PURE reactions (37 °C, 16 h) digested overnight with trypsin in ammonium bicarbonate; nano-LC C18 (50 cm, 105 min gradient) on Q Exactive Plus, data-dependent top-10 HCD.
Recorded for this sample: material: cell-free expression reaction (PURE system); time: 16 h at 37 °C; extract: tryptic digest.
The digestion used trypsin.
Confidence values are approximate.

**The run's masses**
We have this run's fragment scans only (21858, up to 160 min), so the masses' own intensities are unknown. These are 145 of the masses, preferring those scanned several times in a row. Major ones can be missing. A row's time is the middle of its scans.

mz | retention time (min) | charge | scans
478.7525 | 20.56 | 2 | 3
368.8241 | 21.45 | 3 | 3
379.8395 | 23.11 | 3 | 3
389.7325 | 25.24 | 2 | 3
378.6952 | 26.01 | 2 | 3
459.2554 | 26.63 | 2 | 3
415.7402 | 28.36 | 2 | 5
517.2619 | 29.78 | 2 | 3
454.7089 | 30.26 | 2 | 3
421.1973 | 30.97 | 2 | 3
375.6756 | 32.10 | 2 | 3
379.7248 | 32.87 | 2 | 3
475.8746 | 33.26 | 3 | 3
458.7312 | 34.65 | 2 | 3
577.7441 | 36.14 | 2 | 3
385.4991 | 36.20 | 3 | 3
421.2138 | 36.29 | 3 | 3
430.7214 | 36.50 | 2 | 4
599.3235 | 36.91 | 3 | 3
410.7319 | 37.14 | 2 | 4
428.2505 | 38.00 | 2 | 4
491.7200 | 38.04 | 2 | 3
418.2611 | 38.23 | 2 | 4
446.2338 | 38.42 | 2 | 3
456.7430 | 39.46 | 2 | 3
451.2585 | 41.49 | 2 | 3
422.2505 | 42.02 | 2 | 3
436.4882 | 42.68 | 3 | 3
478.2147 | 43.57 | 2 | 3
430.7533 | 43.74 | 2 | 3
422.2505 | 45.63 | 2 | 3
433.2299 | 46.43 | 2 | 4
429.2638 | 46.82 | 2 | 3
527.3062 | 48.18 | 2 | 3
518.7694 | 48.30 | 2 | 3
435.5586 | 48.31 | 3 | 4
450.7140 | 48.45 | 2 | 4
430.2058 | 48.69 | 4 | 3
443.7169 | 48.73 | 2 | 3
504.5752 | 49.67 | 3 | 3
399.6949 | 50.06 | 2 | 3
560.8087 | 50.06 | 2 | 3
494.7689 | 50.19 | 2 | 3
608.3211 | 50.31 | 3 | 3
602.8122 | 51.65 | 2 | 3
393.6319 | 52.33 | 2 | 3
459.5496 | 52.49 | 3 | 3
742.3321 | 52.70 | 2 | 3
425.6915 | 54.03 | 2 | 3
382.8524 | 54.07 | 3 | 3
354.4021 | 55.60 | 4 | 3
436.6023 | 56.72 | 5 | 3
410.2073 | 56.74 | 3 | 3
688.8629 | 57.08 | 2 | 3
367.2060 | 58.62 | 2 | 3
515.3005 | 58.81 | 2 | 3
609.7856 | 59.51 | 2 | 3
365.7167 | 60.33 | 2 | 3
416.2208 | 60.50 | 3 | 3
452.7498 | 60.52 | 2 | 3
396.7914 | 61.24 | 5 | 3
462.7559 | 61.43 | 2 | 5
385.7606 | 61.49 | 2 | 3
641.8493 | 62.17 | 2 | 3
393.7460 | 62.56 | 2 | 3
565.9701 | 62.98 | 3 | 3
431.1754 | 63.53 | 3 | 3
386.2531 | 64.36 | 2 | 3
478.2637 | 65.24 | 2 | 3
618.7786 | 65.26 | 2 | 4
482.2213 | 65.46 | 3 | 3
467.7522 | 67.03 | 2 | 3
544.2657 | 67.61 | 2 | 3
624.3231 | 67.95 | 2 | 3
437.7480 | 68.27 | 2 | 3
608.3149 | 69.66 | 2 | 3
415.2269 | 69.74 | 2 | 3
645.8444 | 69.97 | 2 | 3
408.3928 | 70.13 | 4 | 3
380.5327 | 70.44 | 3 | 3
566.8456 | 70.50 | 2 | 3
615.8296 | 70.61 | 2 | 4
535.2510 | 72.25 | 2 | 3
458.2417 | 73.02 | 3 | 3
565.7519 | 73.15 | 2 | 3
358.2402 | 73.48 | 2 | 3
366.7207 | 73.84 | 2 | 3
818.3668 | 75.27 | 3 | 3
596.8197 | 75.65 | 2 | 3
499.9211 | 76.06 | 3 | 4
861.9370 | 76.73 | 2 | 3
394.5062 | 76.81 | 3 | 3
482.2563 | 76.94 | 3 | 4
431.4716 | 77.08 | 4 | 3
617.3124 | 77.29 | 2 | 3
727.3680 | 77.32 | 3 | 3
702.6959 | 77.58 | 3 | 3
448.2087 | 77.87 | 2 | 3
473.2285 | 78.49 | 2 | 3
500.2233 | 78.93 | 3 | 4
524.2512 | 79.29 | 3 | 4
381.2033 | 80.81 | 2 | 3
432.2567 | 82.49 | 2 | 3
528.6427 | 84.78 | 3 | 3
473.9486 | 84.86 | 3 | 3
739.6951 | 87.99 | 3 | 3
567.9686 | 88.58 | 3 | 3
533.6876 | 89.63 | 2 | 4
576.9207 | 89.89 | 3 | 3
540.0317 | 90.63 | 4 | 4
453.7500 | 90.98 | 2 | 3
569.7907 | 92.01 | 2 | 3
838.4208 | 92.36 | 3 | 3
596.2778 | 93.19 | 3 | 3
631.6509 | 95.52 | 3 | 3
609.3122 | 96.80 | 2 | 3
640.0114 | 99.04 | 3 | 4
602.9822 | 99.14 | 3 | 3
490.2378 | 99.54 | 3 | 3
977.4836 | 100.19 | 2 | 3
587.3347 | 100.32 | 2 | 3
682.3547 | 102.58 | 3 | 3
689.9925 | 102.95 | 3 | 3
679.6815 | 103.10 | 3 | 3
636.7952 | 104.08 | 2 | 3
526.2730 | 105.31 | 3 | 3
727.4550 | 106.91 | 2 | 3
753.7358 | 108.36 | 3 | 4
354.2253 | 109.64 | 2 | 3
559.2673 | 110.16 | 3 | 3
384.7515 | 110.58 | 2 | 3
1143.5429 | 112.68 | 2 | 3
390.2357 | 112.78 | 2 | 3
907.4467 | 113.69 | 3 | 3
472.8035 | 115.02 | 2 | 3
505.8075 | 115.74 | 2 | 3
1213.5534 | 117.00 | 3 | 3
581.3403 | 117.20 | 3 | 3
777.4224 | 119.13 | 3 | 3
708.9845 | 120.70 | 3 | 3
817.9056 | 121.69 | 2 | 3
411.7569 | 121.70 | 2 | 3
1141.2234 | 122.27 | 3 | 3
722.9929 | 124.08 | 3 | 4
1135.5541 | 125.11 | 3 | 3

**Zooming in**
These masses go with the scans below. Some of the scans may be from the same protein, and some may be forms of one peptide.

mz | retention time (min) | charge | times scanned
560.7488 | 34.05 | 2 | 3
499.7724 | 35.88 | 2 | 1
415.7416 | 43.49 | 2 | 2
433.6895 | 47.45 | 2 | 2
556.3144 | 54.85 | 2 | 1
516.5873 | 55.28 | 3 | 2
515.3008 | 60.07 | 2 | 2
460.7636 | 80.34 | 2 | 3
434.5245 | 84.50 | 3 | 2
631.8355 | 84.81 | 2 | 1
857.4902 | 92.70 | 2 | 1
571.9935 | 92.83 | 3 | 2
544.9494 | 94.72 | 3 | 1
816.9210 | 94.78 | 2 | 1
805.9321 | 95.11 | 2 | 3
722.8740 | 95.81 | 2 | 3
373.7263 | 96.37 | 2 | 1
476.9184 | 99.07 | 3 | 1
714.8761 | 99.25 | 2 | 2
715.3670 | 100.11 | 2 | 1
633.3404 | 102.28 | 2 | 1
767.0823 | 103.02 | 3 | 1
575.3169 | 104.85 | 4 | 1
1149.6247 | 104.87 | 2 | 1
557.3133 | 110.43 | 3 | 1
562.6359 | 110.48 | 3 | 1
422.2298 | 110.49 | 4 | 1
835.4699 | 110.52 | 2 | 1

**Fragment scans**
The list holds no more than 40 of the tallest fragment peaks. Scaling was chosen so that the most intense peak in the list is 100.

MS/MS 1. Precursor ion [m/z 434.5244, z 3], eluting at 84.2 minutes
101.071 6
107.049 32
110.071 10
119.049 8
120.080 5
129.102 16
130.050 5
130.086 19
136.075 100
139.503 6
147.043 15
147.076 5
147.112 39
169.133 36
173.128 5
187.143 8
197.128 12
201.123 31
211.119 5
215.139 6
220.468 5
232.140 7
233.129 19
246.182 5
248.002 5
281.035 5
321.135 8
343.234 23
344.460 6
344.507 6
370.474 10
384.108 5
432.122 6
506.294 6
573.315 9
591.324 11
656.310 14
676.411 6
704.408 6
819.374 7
Putative IDs:
1. DLQSIADYPVK plus an iron(III) ion in place of three protons (+52.911 Da), site not determined: weak, 40%
From: CDP-diacylglycerol--serine O-phosphatidyltransferase PssA (pssA, P23830, Escherichia coli), if the peptide is right
Peak identities: y1 (147.112), y2 (246.182), y3 (343.234), y4 (506.294), y1-H2O (129.102), y1-NH3 (130.086), imm. Q (101.071), imm. Y (136.075)

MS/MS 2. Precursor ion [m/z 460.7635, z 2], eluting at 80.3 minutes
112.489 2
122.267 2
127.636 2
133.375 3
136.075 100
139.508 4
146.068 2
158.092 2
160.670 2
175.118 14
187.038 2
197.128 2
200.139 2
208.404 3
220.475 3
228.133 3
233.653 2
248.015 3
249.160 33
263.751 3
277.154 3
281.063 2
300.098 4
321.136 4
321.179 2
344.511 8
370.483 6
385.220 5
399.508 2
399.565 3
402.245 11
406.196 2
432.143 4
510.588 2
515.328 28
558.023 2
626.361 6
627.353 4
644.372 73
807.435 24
Putative IDs:
1. LYEINLR: very strong, 99%
From: CDP-diacylglycerol--serine O-phosphatidyltransferase PssA (pssA, P23830, Escherichia coli)
Peak identities: y1 (175.118), y3 (402.245), y4 (515.328), y5 (644.372), y6 (807.435), b2 (277.154), b3 (406.196), y1-NH3 (158.092), y3-NH3 (385.220), y5-H2O (626.361), a2 (249.160), internal IN-CO (200.139), internal IN (228.133), imm. Y (136.075)

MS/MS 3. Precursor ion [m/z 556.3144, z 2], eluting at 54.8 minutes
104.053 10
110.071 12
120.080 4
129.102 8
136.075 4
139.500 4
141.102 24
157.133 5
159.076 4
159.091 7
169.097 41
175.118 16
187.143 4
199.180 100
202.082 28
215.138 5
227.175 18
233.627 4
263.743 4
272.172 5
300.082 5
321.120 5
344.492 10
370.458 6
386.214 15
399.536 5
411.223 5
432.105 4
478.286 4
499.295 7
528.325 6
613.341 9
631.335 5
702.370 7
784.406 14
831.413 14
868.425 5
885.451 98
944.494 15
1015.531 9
Putative IDs:
1. LITGNNLNPR: very strong, 99%
From: CDP-diacylglycerol--serine O-phosphatidyltransferase PssA (pssA, P23830, Escherichia coli)
Peak identities: y1 (175.118), y2 (272.172), y3 (386.214), y7 (784.406), y8 (885.451), b2 (227.175), y8-NH3 (868.425), a2 (199.180), internal TG (159.076), internal IT-CO (187.143), internal IT (215.138)

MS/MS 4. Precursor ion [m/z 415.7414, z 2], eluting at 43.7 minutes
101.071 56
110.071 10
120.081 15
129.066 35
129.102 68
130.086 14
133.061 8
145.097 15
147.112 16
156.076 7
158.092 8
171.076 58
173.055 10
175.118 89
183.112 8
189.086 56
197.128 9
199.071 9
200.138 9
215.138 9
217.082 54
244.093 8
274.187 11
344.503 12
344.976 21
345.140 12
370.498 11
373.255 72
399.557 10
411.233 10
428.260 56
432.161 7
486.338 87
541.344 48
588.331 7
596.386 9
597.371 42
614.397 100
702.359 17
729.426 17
Putative IDs:
1. TDQLVVR: very strong, 99%
From: CDP-diacylglycerol--serine O-phosphatidyltransferase PssA (pssA, P23830, Escherichia coli)
Peak identities: y1 (175.118), y2 (274.187), y3 (373.255), y4 (486.338), y5 (614.397), y6 (729.426), b2 (217.082), b3 (345.140), y1-NH3 (158.092), y5-NH3 (597.371), b2-H2O (199.071), a2 (189.086), internal DQ (244.093), imm. Q (101.071)

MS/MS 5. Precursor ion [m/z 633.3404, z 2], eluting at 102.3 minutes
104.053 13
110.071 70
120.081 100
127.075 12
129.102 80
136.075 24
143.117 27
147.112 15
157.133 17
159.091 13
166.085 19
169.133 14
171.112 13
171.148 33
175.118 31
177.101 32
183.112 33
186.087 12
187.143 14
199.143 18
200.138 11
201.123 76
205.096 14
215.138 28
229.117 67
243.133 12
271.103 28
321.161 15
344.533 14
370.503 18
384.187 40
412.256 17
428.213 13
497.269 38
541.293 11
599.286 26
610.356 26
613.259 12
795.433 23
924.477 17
Putative IDs:
1. LDLENAILIHD: very strong, 99%
From: CDP-diacylglycerol--serine O-phosphatidyltransferase PssA (pssA, P23830, Escherichia coli)
Peak identities: y2 (271.103), y3 (384.187), y4 (497.269), y5 (610.356), y7 (795.433), y8 (924.477), b2 (229.117), a2 (201.123), internal NAIL (412.256), internal LENA (428.213), imm. H (110.071)

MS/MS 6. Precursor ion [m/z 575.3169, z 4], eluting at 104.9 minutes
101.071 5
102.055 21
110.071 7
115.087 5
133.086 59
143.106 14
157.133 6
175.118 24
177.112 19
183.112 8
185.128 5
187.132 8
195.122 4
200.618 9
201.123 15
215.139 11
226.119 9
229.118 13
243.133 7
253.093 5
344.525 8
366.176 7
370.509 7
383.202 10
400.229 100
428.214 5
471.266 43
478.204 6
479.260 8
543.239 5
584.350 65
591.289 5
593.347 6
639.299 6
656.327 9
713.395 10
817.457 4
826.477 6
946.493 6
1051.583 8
Putative IDs:
1. LDLENAILIHDPQLELAPQR: strong, 90%
From: CDP-diacylglycerol--serine O-phosphatidyltransferase PssA (pssA, P23830, Escherichia coli)
Peak identities: y1 (175.118), y3 (400.229), y3^2+ (200.618), y4 (471.266), y5 (584.350), y6 (713.395), y7 (826.477), y9 (1051.583), b2 (229.118), b6 (656.327), y3-NH3 (383.202), b6-NH3 (639.299), a2 (201.123), internal AI-CO (157.133), internal AI (185.128), internal LE-CO (215.139), internal PQ (226.119), internal LE (243.133), internal HD (253.093), internal IHD (366.176), internal LENA (428.214), internal HDPQ (478.204), internal LIHD (479.260), imm. Q (101.071), imm. E (102.055), imm. H (110.071)

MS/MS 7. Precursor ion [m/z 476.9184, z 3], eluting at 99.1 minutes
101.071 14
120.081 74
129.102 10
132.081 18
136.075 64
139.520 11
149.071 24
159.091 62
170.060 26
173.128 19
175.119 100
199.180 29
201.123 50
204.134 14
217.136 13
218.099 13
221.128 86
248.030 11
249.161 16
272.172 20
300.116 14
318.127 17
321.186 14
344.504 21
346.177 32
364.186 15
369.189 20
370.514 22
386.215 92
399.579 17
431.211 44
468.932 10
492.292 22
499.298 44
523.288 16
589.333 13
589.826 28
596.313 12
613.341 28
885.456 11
Relative to scan 3, the neutral mass is about 317.12 Da heavier. Recurring here: scan 3's y1, y2, y3 and y8.
Putative IDs:
1. WMLITGNNLNPR: very strong, 99%
From: CDP-diacylglycerol--serine O-phosphatidyltransferase PssA (pssA, P23830, Escherichia coli)
Peak identities: y1 (175.119), y2 (272.172), y3 (386.215), y4 (499.298), y5 (613.341), y8 (885.456), b2 (318.127), b3 (431.211), y3-NH3 (369.189), y5-NH3 (596.313), b2-H2O (300.116), imm. W (159.091)

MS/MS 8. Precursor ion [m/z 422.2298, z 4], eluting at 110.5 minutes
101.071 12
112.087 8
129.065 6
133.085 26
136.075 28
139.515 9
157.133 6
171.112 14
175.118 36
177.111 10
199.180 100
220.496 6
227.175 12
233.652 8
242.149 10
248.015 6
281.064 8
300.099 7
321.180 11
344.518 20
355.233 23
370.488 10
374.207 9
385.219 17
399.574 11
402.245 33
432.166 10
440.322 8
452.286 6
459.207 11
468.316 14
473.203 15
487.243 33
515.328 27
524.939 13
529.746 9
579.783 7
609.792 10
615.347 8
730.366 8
Putative IDs:
1. IIGALPYLYEINLR plus a calcium ion in place of two protons (+37.947 Da), site not determined: weak, 40%
From: CDP-diacylglycerol--serine O-phosphatidyltransferase PssA (pssA, P23830, Escherichia coli), if the peptide is right
Peak identities: y1 (175.118), y3 (402.245), y4 (515.328), y9^2+ (609.792), y12^2+ (730.366), b2 (227.175), b4 (355.233), b5 (468.316), y3-NH3 (385.219), a2 (199.180), a5 (440.322), internal GA-CO (101.071), internal GA (129.065), internal IG (171.112), internal IGA (242.149), internal LPY (374.207), imm. R-NH3 (112.087), imm. Y (136.075)

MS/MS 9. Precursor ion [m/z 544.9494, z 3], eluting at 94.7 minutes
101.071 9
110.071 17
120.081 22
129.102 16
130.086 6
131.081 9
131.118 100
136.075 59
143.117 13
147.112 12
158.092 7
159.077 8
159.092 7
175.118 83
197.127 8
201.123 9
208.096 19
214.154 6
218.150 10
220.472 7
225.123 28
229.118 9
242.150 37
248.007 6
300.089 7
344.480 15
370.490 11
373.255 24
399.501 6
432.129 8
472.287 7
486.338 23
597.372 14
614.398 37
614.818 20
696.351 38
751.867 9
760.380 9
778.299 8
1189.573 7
Relative to scan 4, the neutral mass is about 802.36 Da heavier. The peaks in common include scan 4's y1, y3, y4 and y5.
Putative IDs:
1. LQYYVNTDQLVVR with a sodium ion in place of a proton (+21.982 Da); the site is not settled: strong, 90%
From: CDP-diacylglycerol--serine O-phosphatidyltransferase PssA (pssA, P23830, Escherichia coli)
Peak identities: y1 (175.118), y3 (373.255), y4 (486.338), y5 (614.398), y10^2+ (614.818), y11^2+ (696.351), y12^2+ (760.380), b2 (242.150), y1-NH3 (158.092), y5-NH3 (597.372), y12-NH3^2+ (751.867), b2-NH3 (225.123), a2 (214.154), imm. Q (101.071), imm. Y (136.075)

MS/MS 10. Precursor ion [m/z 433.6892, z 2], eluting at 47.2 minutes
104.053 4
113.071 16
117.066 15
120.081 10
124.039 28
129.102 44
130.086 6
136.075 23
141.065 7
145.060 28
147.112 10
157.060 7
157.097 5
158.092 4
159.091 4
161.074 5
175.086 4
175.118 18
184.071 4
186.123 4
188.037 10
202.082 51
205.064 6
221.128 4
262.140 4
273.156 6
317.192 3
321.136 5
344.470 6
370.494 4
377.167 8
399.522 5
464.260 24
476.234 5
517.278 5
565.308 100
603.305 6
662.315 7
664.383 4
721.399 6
Putative IDs:
1. GM(ox)WVDDK: strong, 90%
From: CDP-diacylglycerol--serine O-phosphatidyltransferase PssA (pssA, P23830, Escherichia coli)
Peak identities: y1 (147.112), y2 (262.140), y3 (377.167), y4 (476.234), y5 (662.315), b2 (205.064), y1-H2O (129.102), y1-NH3 (130.086), b2-CH4SO (141.065), imm. M (104.053), imm. W (159.091)

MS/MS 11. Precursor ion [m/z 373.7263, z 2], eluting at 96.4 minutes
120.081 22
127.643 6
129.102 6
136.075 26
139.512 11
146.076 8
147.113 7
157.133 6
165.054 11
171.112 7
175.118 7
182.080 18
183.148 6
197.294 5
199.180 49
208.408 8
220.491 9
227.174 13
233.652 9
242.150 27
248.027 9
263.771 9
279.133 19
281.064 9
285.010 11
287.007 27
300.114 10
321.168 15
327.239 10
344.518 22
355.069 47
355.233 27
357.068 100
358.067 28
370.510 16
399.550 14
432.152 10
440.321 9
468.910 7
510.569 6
Putative IDs:
1. IIGALPY: weak, 50%
From: CDP-diacylglycerol--serine O-phosphatidyltransferase PssA (pssA, P23830, Escherichia coli), if the peptide is right
Peak identities: y1 (182.080), y2 (279.133), b2 (227.174), b4 (355.233), a2 (199.180), a4 (327.239), internal IGA (242.150), imm. Y (136.075)

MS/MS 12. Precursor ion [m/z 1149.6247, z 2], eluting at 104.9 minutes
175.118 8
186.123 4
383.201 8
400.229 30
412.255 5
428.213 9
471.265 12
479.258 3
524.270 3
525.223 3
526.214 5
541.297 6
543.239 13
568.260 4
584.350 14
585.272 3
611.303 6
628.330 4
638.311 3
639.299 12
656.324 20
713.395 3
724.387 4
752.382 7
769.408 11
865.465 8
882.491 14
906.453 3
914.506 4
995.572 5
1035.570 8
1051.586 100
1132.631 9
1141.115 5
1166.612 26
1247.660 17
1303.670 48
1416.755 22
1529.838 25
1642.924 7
The same neutral mass as scan 6, at another charge and at about the same time. Recurring here: that scan's b6, y1, y3, y4, y5, y6 and y9.
Putative IDs:
1. LDLENAILIHDPQLELAPQR: very strong, 99%
From: CDP-diacylglycerol--serine O-phosphatidyltransferase PssA (pssA, P23830, Escherichia coli)
Peak identities: y1 (175.118), y3 (400.229), y4 (471.265), y5 (584.350), y6 (713.395), y9 (1051.586), y10 (1166.612), y11 (1303.670), y12 (1416.755), y13 (1529.838), y14 (1642.924), y18^2+ (1035.570), b6 (656.324), b7 (769.408), b8 (882.491), b9 (995.572), b10 (1132.631), b11 (1247.660), y3-NH3 (383.201), b5-NH3 (568.260), b6-H2O (638.311), b6-NH3 (639.299), b7-NH3 (752.382), b8-NH3 (865.465), a6 (628.330), precursor-NH3^2+ (1141.115), internal NAIL (412.255), internal LENA (428.213), internal LIHD (479.258)

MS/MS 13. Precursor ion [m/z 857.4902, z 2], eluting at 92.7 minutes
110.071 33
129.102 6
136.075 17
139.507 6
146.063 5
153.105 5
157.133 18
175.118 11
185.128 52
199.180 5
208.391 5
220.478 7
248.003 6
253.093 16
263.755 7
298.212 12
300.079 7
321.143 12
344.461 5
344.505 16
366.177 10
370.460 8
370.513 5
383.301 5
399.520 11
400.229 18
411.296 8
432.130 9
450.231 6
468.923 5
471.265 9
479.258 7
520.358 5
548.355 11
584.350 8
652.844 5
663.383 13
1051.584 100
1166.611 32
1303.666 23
Compared with scan 12, the neutral mass is about 584.27 Da lighter. Recurring here: scan 12's y1, y3, y4, y5, y9, y10 and y11. Moved by the same mass: that scan's b9 to 411.296 (b4 here), b10 to 548.355 (b5 here), b11 to 663.383 (b6 here).
Putative IDs:
1. AILIHDPQLELAPQR: very strong, 99%
From: CDP-diacylglycerol--serine O-phosphatidyltransferase PssA (pssA, P23830, Escherichia coli)
Peak identities: y1 (175.118), y3 (400.229), y4 (471.265), y5 (584.350), y9 (1051.584), y10 (1166.611), y11 (1303.666), b2 (185.128), b3 (298.212), b4 (411.296), b5 (548.355), b6 (663.383), a2 (157.133), a4 (383.301), a5 (520.358), internal HD (253.093), internal IHD (366.177), internal LIHD (479.258), imm. H (110.071)

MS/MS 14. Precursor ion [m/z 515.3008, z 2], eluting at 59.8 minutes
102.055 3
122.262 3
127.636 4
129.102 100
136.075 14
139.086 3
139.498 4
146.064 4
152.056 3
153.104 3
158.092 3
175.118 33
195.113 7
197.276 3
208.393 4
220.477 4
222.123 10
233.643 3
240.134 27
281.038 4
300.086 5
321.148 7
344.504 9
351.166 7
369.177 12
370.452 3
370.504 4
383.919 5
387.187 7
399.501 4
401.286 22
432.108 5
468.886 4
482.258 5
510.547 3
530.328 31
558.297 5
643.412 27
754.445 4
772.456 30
Putative IDs:
1. EKELELIR: very strong, 99%
From: CDP-diacylglycerol--serine O-phosphatidyltransferase PssA (pssA, P23830, Escherichia coli)
Peak identities: y1 (175.118), y3 (401.286), y4 (530.328), y5 (643.412), y6 (772.456), b3 (387.187), y1-NH3 (158.092), y6-H2O (754.445), b2-H2O (240.134), b3-H2O (369.177), b4-H2O (482.258), a1 (102.055)

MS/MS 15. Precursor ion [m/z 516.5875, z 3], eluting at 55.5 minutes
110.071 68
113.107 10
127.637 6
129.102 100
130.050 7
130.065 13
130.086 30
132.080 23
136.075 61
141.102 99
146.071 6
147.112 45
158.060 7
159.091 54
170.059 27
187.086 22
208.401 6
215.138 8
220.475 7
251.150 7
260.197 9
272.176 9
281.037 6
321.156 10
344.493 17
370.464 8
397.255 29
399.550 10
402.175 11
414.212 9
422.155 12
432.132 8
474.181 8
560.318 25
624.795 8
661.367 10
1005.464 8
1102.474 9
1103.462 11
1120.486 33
Putative IDs:
1. LWKDDDNTYHLK: very strong, 98%
From: CDP-diacylglycerol--serine O-phosphatidyltransferase PssA (pssA, P23830, Escherichia coli)
Peak identities: y1 (147.112), y2 (260.197), y3 (397.255), y4 (560.318), y5 (661.367), y8 (1005.464), y9 (1120.486), y10^2+ (624.795), y1-H2O (129.102), y1-NH3 (130.086), y9-H2O (1102.474), y9-NH3 (1103.462), a2 (272.176), internal HL (251.150), internal TYH (402.175), internal YHL (414.212), internal KDDD (474.181), imm. H (110.071), imm. Y (136.075), imm. W (159.091)

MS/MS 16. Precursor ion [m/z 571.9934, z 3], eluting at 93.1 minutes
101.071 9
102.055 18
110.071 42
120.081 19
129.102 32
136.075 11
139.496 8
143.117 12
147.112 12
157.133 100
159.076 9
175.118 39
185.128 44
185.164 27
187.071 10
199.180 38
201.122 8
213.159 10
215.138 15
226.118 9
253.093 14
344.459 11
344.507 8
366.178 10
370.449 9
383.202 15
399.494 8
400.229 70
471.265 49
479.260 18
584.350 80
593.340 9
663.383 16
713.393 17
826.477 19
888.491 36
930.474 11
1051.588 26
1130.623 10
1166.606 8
Same neutral mass as scan 13, at another charge and at about the same time. Shared peaks include scan 13's b2, b6, y1, y3, y4, y5, y9 and y10.
Putative IDs:
1. AILIHDPQLELAPQR: very strong, 99%
From: CDP-diacylglycerol--serine O-phosphatidyltransferase PssA (pssA, P23830, Escherichia coli)
Peak identities: y1 (175.118), y3 (400.229), y4 (471.265), y5 (584.350), y6 (713.393), y7 (826.477), y9 (1051.588), y10 (1166.606), b2 (185.128), b6 (663.383), b8 (888.491), b10 (1130.623), y3-NH3 (383.202), a2 (157.133), internal PQ (226.118), internal HD (253.093), internal IHD (366.178), internal LIHD (479.260), imm. Q (101.071), imm. E (102.055), imm. H (110.071)

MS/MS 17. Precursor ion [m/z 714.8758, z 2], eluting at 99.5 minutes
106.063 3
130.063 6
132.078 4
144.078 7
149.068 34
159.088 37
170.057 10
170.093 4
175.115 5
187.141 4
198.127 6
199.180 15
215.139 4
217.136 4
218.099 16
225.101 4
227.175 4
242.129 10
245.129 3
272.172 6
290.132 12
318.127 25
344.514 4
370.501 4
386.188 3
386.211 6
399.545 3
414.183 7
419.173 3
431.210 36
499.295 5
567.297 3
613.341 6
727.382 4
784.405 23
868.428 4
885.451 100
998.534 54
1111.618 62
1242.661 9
Same neutral mass as scan 7, at another charge and at about the same time. Recurring here: scan 7's b2, b3, y2, y3, y4, y5 and y8.
Putative IDs:
1. WMLITGNNLNPR: very strong, 99%
From: CDP-diacylglycerol--serine O-phosphatidyltransferase PssA (pssA, P23830, Escherichia coli)
Peak identities: y2 (272.172), y3 (386.211), y4 (499.295), y5 (613.341), y6 (727.382), y7 (784.405), y8 (885.451), y9 (998.534), y10 (1111.618), y11 (1242.661), b2 (318.127), b3 (431.210), y8-NH3 (868.428), a2 (290.132), internal LI-CO (199.180), internal IT (215.139), internal ML-CO (217.136), internal LI (227.175), internal ML (245.129)

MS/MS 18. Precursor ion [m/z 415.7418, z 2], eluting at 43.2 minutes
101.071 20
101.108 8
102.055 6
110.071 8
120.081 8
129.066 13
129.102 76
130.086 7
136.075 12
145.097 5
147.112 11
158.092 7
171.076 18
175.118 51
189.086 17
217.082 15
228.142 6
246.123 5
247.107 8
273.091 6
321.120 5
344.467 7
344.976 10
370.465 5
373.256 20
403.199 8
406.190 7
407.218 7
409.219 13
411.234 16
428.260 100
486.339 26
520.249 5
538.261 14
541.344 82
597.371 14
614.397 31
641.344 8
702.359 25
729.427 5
Same precursor as scan 4. The peaks in common include scan 4's b2, y1, y3, y4, y5 and y6.
Putative IDs:
1. TDQLVVR: very strong, 99%
From: CDP-diacylglycerol--serine O-phosphatidyltransferase PssA (pssA, P23830, Escherichia coli)
Peak identities: y1 (175.118), y3 (373.256), y4 (486.339), y5 (614.397), y6 (729.427), b2 (217.082), y1-NH3 (158.092), y5-NH3 (597.371), a2 (189.086), imm. Q (101.071)

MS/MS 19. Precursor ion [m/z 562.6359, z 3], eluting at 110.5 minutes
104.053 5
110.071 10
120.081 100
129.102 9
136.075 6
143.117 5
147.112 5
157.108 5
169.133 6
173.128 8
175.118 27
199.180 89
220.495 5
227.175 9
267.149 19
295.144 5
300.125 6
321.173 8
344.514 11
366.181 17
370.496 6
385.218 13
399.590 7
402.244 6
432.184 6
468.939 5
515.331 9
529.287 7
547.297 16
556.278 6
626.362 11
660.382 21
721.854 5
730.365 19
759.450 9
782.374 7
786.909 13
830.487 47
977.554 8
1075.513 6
Putative IDs:
1. IIGALPYLYEINLR, carrying a calcium ion in place of two protons (+37.947 Da) at an undetermined site: weak, 40%
From: CDP-diacylglycerol--serine O-phosphatidyltransferase PssA (pssA, P23830, Escherichia coli), if the peptide is right
Peak identities: y1 (175.118), y3 (402.244), y4 (515.331), y12^2+ (730.365), y13^2+ (786.909), b2 (227.175), y1-H2O (157.108), y3-NH3 (385.218), y12-NH3^2+ (721.854), a2 (199.180), imm. Y (136.075)

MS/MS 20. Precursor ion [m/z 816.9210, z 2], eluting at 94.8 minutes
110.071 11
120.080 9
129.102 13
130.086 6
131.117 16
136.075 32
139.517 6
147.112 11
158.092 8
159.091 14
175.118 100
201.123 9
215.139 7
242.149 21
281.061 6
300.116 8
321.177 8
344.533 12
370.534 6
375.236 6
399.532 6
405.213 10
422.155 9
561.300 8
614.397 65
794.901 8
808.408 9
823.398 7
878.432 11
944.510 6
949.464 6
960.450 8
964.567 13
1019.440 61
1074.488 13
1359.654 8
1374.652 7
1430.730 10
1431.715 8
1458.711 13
Putative IDs: none found

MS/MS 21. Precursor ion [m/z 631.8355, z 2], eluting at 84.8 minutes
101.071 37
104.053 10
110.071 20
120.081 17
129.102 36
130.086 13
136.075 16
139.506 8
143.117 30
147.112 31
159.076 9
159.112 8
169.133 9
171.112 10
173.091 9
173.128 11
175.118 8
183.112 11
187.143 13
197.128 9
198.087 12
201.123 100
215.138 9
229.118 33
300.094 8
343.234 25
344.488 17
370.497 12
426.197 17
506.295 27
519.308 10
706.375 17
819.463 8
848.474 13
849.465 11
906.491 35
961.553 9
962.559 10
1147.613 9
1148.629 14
Putative IDs: not identified

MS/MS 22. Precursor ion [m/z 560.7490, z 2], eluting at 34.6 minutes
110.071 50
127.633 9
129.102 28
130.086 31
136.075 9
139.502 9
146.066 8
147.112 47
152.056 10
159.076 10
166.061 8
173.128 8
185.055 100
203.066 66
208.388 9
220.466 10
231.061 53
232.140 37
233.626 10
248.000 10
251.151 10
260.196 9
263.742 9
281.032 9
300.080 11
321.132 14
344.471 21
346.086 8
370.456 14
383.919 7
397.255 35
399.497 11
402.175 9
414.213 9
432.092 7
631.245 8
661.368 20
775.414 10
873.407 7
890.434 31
Compared with scan 15, this peptide measures about 427.26 Da lighter. Shared peaks include scan 15's y1, y2, y3 and y5.
Putative IDs:
1. DDDNTYHLK: very strong, 99%
From: CDP-diacylglycerol--serine O-phosphatidyltransferase PssA (pssA, P23830, Escherichia coli)
Peak identities: y1 (147.112), y2 (260.196), y3 (397.255), y5 (661.368), y6 (775.414), y7 (890.434), b2 (231.061), b3 (346.086), y1-H2O (129.102), y1-NH3 (130.086), y7-NH3 (873.407), a2 (203.066), internal HL (251.151), internal TYH (402.175), internal YHL (414.213), imm. H (110.071), imm. Y (136.075)

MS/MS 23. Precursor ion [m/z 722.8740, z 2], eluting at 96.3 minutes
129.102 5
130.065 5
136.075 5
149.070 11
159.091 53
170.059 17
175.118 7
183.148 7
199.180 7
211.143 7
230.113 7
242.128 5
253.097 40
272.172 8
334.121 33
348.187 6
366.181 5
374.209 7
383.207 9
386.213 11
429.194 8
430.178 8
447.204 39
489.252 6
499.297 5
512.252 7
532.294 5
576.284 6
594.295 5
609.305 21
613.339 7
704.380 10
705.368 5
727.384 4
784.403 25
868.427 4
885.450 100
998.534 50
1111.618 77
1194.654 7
Against scan 17, the neutral mass is about 16.00 Da heavier. Shared peaks include that scan's y3, y4, y5, y6, y7, y8, y9 and y10. Shifted by that mass: that scan's b2 to 334.121, b3 to 447.204.
Putative IDs:
1. WM(ox)LITGNNLNPR: very strong, 99%
From: CDP-diacylglycerol--serine O-phosphatidyltransferase PssA (pssA, P23830, Escherichia coli)
Peak identities: y1 (175.118), y2 (272.172), y3 (386.213), y4 (499.297), y5 (613.339), y6 (727.384), y7 (784.403), y8 (885.450), y9 (998.534), y10 (1111.618), b2 (334.121), b3 (447.204), y8-NH3 (868.427), y11-CH4SO (1194.654), b3-CH4SO (383.207), b3-H2O (429.194), internal M(ox)LI (374.209), imm. W (159.091)

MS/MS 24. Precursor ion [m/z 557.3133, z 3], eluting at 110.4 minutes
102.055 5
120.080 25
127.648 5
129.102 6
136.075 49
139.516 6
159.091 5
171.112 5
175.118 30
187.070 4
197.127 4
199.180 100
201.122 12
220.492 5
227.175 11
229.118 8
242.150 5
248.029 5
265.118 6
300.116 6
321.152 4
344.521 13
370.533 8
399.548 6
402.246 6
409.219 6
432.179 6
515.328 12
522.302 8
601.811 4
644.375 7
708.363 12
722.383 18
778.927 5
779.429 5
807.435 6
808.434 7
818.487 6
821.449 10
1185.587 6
Putative IDs: no confident match

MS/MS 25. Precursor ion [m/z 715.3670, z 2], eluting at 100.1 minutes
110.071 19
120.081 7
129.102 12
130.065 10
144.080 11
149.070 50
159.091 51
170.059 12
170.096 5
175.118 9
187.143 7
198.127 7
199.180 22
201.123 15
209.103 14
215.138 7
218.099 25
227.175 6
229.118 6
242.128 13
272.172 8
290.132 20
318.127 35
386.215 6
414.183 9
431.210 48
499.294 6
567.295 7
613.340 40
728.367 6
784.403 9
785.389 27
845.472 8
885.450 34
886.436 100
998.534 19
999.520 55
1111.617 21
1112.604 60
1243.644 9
Against scan 17, the neutral mass is about 0.98 Da heavier. Shared peaks include that scan's b2, b3, y2, y3, y4 and y5. Moved by the same mass: scan 17's y6 to 728.367, y7 to 785.389, y8 to 886.436, y9 to 999.520, y10 to 1112.604.
Putative IDs:
1. WMLITGN(deam)NLNPR: strong, 95%
From: CDP-diacylglycerol--serine O-phosphatidyltransferase PssA (pssA, P23830, Escherichia coli)
Peak identities: y1 (175.118), y2 (272.172), y3 (386.215), y4 (499.294), y5 (613.340), y6 (728.367), y7 (785.389), y8 (886.436), y9 (999.520), y10 (1112.604), y11 (1243.644), b2 (318.127), b3 (431.210), a2 (290.132), internal IT-CO (187.143), internal LI-CO (199.180), internal IT (215.138), internal LI (227.175), imm. W (159.091)

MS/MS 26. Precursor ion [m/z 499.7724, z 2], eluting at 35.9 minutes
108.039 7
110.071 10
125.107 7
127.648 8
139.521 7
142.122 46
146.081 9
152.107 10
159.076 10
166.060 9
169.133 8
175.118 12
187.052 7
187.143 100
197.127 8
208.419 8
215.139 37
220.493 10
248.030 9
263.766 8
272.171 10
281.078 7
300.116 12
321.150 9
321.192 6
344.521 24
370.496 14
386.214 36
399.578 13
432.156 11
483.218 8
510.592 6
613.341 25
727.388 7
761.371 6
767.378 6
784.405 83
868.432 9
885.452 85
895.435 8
Compared with scan 3, the neutral mass is about 113.08 Da lighter. Shared peaks include that scan's y1, y2, y3, y7 and y8.
Putative IDs:
1. ITGNNLNPR: very strong, 99%
From: CDP-diacylglycerol--serine O-phosphatidyltransferase PssA (pssA, P23830, Escherichia coli)
Peak identities: y1 (175.118), y2 (272.171), y3 (386.214), y6 (727.388), y7 (784.405), y8 (885.452), b2 (215.139), y7-NH3 (767.378), y8-NH3 (868.432), b2-H2O (197.127), b5-NH3 (483.218), a2 (187.143), internal TG (159.076)

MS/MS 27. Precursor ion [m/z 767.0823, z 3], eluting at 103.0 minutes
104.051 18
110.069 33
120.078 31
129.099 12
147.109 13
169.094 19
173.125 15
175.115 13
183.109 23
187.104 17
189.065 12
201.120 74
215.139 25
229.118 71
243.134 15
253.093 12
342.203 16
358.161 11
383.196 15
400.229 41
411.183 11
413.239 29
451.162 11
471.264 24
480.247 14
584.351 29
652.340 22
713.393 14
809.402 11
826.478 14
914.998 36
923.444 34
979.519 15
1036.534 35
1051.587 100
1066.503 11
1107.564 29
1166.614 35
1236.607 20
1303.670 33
Relative to scan 6, the neutral mass is about 0.99 Da heavier. Shared peaks include scan 6's b2, y3, y4, y5, y6, y7 and y9.
Putative IDs:
1. LDLEN(deam)AILIHDPQLELAPQR: strong, 95%
From: CDP-diacylglycerol--serine O-phosphatidyltransferase PssA (pssA, P23830, Escherichia coli)
Peak identities: y3 (400.229), y4 (471.264), y5 (584.351), y6 (713.393), y7 (826.478), y9 (1051.587), y10 (1166.614), y11 (1303.670), y11^2+ (652.340), y17^2+ (979.519), b2 (229.118), b3 (342.203), a2 (201.120), internal LE-CO (215.139), internal LE (243.134), internal HD (253.093), internal DLE (358.161), internal N(deam)AIL (413.239), imm. H (110.069)

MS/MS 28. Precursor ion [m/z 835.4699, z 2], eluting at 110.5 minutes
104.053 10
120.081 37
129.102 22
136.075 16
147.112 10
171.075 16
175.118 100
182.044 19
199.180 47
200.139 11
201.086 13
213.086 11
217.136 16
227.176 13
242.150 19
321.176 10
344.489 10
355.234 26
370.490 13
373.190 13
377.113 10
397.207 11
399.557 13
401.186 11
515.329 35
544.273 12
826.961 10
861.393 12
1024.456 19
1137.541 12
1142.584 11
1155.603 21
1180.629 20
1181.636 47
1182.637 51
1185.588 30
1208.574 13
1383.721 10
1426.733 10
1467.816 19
Putative IDs:
1. IIGALPYLYEINLR plus a sodium ion in place of a proton (+21.982 Da), site not determined: weak, 40%
From: CDP-diacylglycerol--serine O-phosphatidyltransferase PssA (pssA, P23830, Escherichia coli), if the peptide is right
Peak identities: y1 (175.118), y4 (515.329), b2 (227.176), b4 (355.234), b10 (1155.603), y8-H2O^2+ (544.273), y9-NH3 (1185.588), y12-NH3 (1426.733), a2 (199.180), precursor-NH3^2+ (826.961), internal IGA (242.150), imm. Y (136.075)

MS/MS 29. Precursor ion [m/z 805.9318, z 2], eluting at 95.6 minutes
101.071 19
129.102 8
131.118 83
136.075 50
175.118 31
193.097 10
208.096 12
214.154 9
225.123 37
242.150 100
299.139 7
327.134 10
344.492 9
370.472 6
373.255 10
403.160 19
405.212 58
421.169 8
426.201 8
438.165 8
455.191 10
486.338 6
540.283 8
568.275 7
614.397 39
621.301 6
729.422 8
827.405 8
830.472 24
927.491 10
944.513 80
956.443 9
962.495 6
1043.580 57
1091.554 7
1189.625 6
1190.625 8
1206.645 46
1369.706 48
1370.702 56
Against scan 9, the neutral mass is about 21.98 Da lighter. Shared peaks include that scan's b2, y1, y3, y4 and y5.
Putative IDs:
1. LQYYVNTDQLVVR: very strong, 99%
From: CDP-diacylglycerol--serine O-phosphatidyltransferase PssA (pssA, P23830, Escherichia coli)
Peak identities: y1 (175.118), y3 (373.255), y4 (486.338), y5 (614.397), y6 (729.422), y7 (830.472), y8 (944.513), y9 (1043.580), y10 (1206.645), y11 (1369.706), b2 (242.150), b3 (405.212), b4 (568.275), y8-NH3 (927.491), y10-NH3 (1189.625), b2-NH3 (225.123), a2 (214.154), a4 (540.283), internal YY-CO (299.139), internal YY (327.134), internal YYV (426.201), internal QYY (455.191), imm. Q (101.071), imm. Y (136.075), y10-NH3 isotope (1190.625), y11 isotope (1370.702)

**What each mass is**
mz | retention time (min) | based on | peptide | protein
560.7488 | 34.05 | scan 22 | DDDNTYHLK | pssA
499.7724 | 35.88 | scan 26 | ITGNNLNPR | pssA
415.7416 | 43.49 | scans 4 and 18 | TDQLVVR | pssA
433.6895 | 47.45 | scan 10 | GM(ox)WVDDK | pssA
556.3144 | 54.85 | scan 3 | LITGNNLNPR | pssA
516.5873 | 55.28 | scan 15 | LWKDDDNTYHLK | pssA
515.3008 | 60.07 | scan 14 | EKELELIR | pssA
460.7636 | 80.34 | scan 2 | LYEINLR | pssA
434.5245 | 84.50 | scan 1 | DLQSIADYPVK with an iron(III) ion in place of three protons (+52.911 Da) (unlocalised) (only a guess) | pssA, if the peptide is right
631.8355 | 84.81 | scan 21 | unlabelled | -
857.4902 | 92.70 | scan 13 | AILIHDPQLELAPQR | pssA
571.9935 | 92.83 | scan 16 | AILIHDPQLELAPQR | pssA
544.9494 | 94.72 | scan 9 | LQYYVNTDQLVVR, carrying a sodium ion in place of a proton (+21.982 Da) at an undetermined site | pssA
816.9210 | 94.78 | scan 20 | unlabelled | -
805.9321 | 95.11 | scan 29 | LQYYVNTDQLVVR | pssA
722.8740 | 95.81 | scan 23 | WM(ox)LITGNNLNPR | pssA
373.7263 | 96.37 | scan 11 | IIGALPY (uncertain) | pssA, if the peptide is right
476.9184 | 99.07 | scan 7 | WMLITGNNLNPR | pssA
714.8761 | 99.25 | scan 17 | WMLITGNNLNPR | pssA
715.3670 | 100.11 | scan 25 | WMLITGN(deam)NLNPR | pssA
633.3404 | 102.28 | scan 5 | LDLENAILIHD | pssA
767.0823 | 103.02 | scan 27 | LDLEN(deam)AILIHDPQLELAPQR | pssA
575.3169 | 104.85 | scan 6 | LDLENAILIHDPQLELAPQR | pssA
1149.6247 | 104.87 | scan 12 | LDLENAILIHDPQLELAPQR | pssA
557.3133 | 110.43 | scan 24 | unlabelled | -
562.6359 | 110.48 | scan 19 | IIGALPYLYEINLR plus a calcium ion in place of two protons (+37.947 Da), site not determined (only a guess) | pssA, if the peptide is right
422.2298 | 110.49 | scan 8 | IIGALPYLYEINLR plus a calcium ion in place of two protons (+37.947 Da), site not determined (only a guess) | pssA, if the peptide is right
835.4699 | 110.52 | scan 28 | IIGALPYLYEINLR, carrying a sodium ion in place of a proton (+21.982 Da) at an undetermined site (only a guess) | pssA, if the peptide is right

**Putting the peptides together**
- Scans 2, 3, 4, 5, 6, 7, 9, 10, 12, 13, 14, 15, 16, 17, 18, 22, 23, 25, 26, 27 and 29: 13 peptides of CDP-diacylglycerol--serine O-phosphatidyltransferase PssA (pssA, P23830, Escherichia coli). These scans cover residues 323-329, 335-378 and 382-409 of its 451 residues. Scans 1, 8, 11, 19 and 28 may belong here too.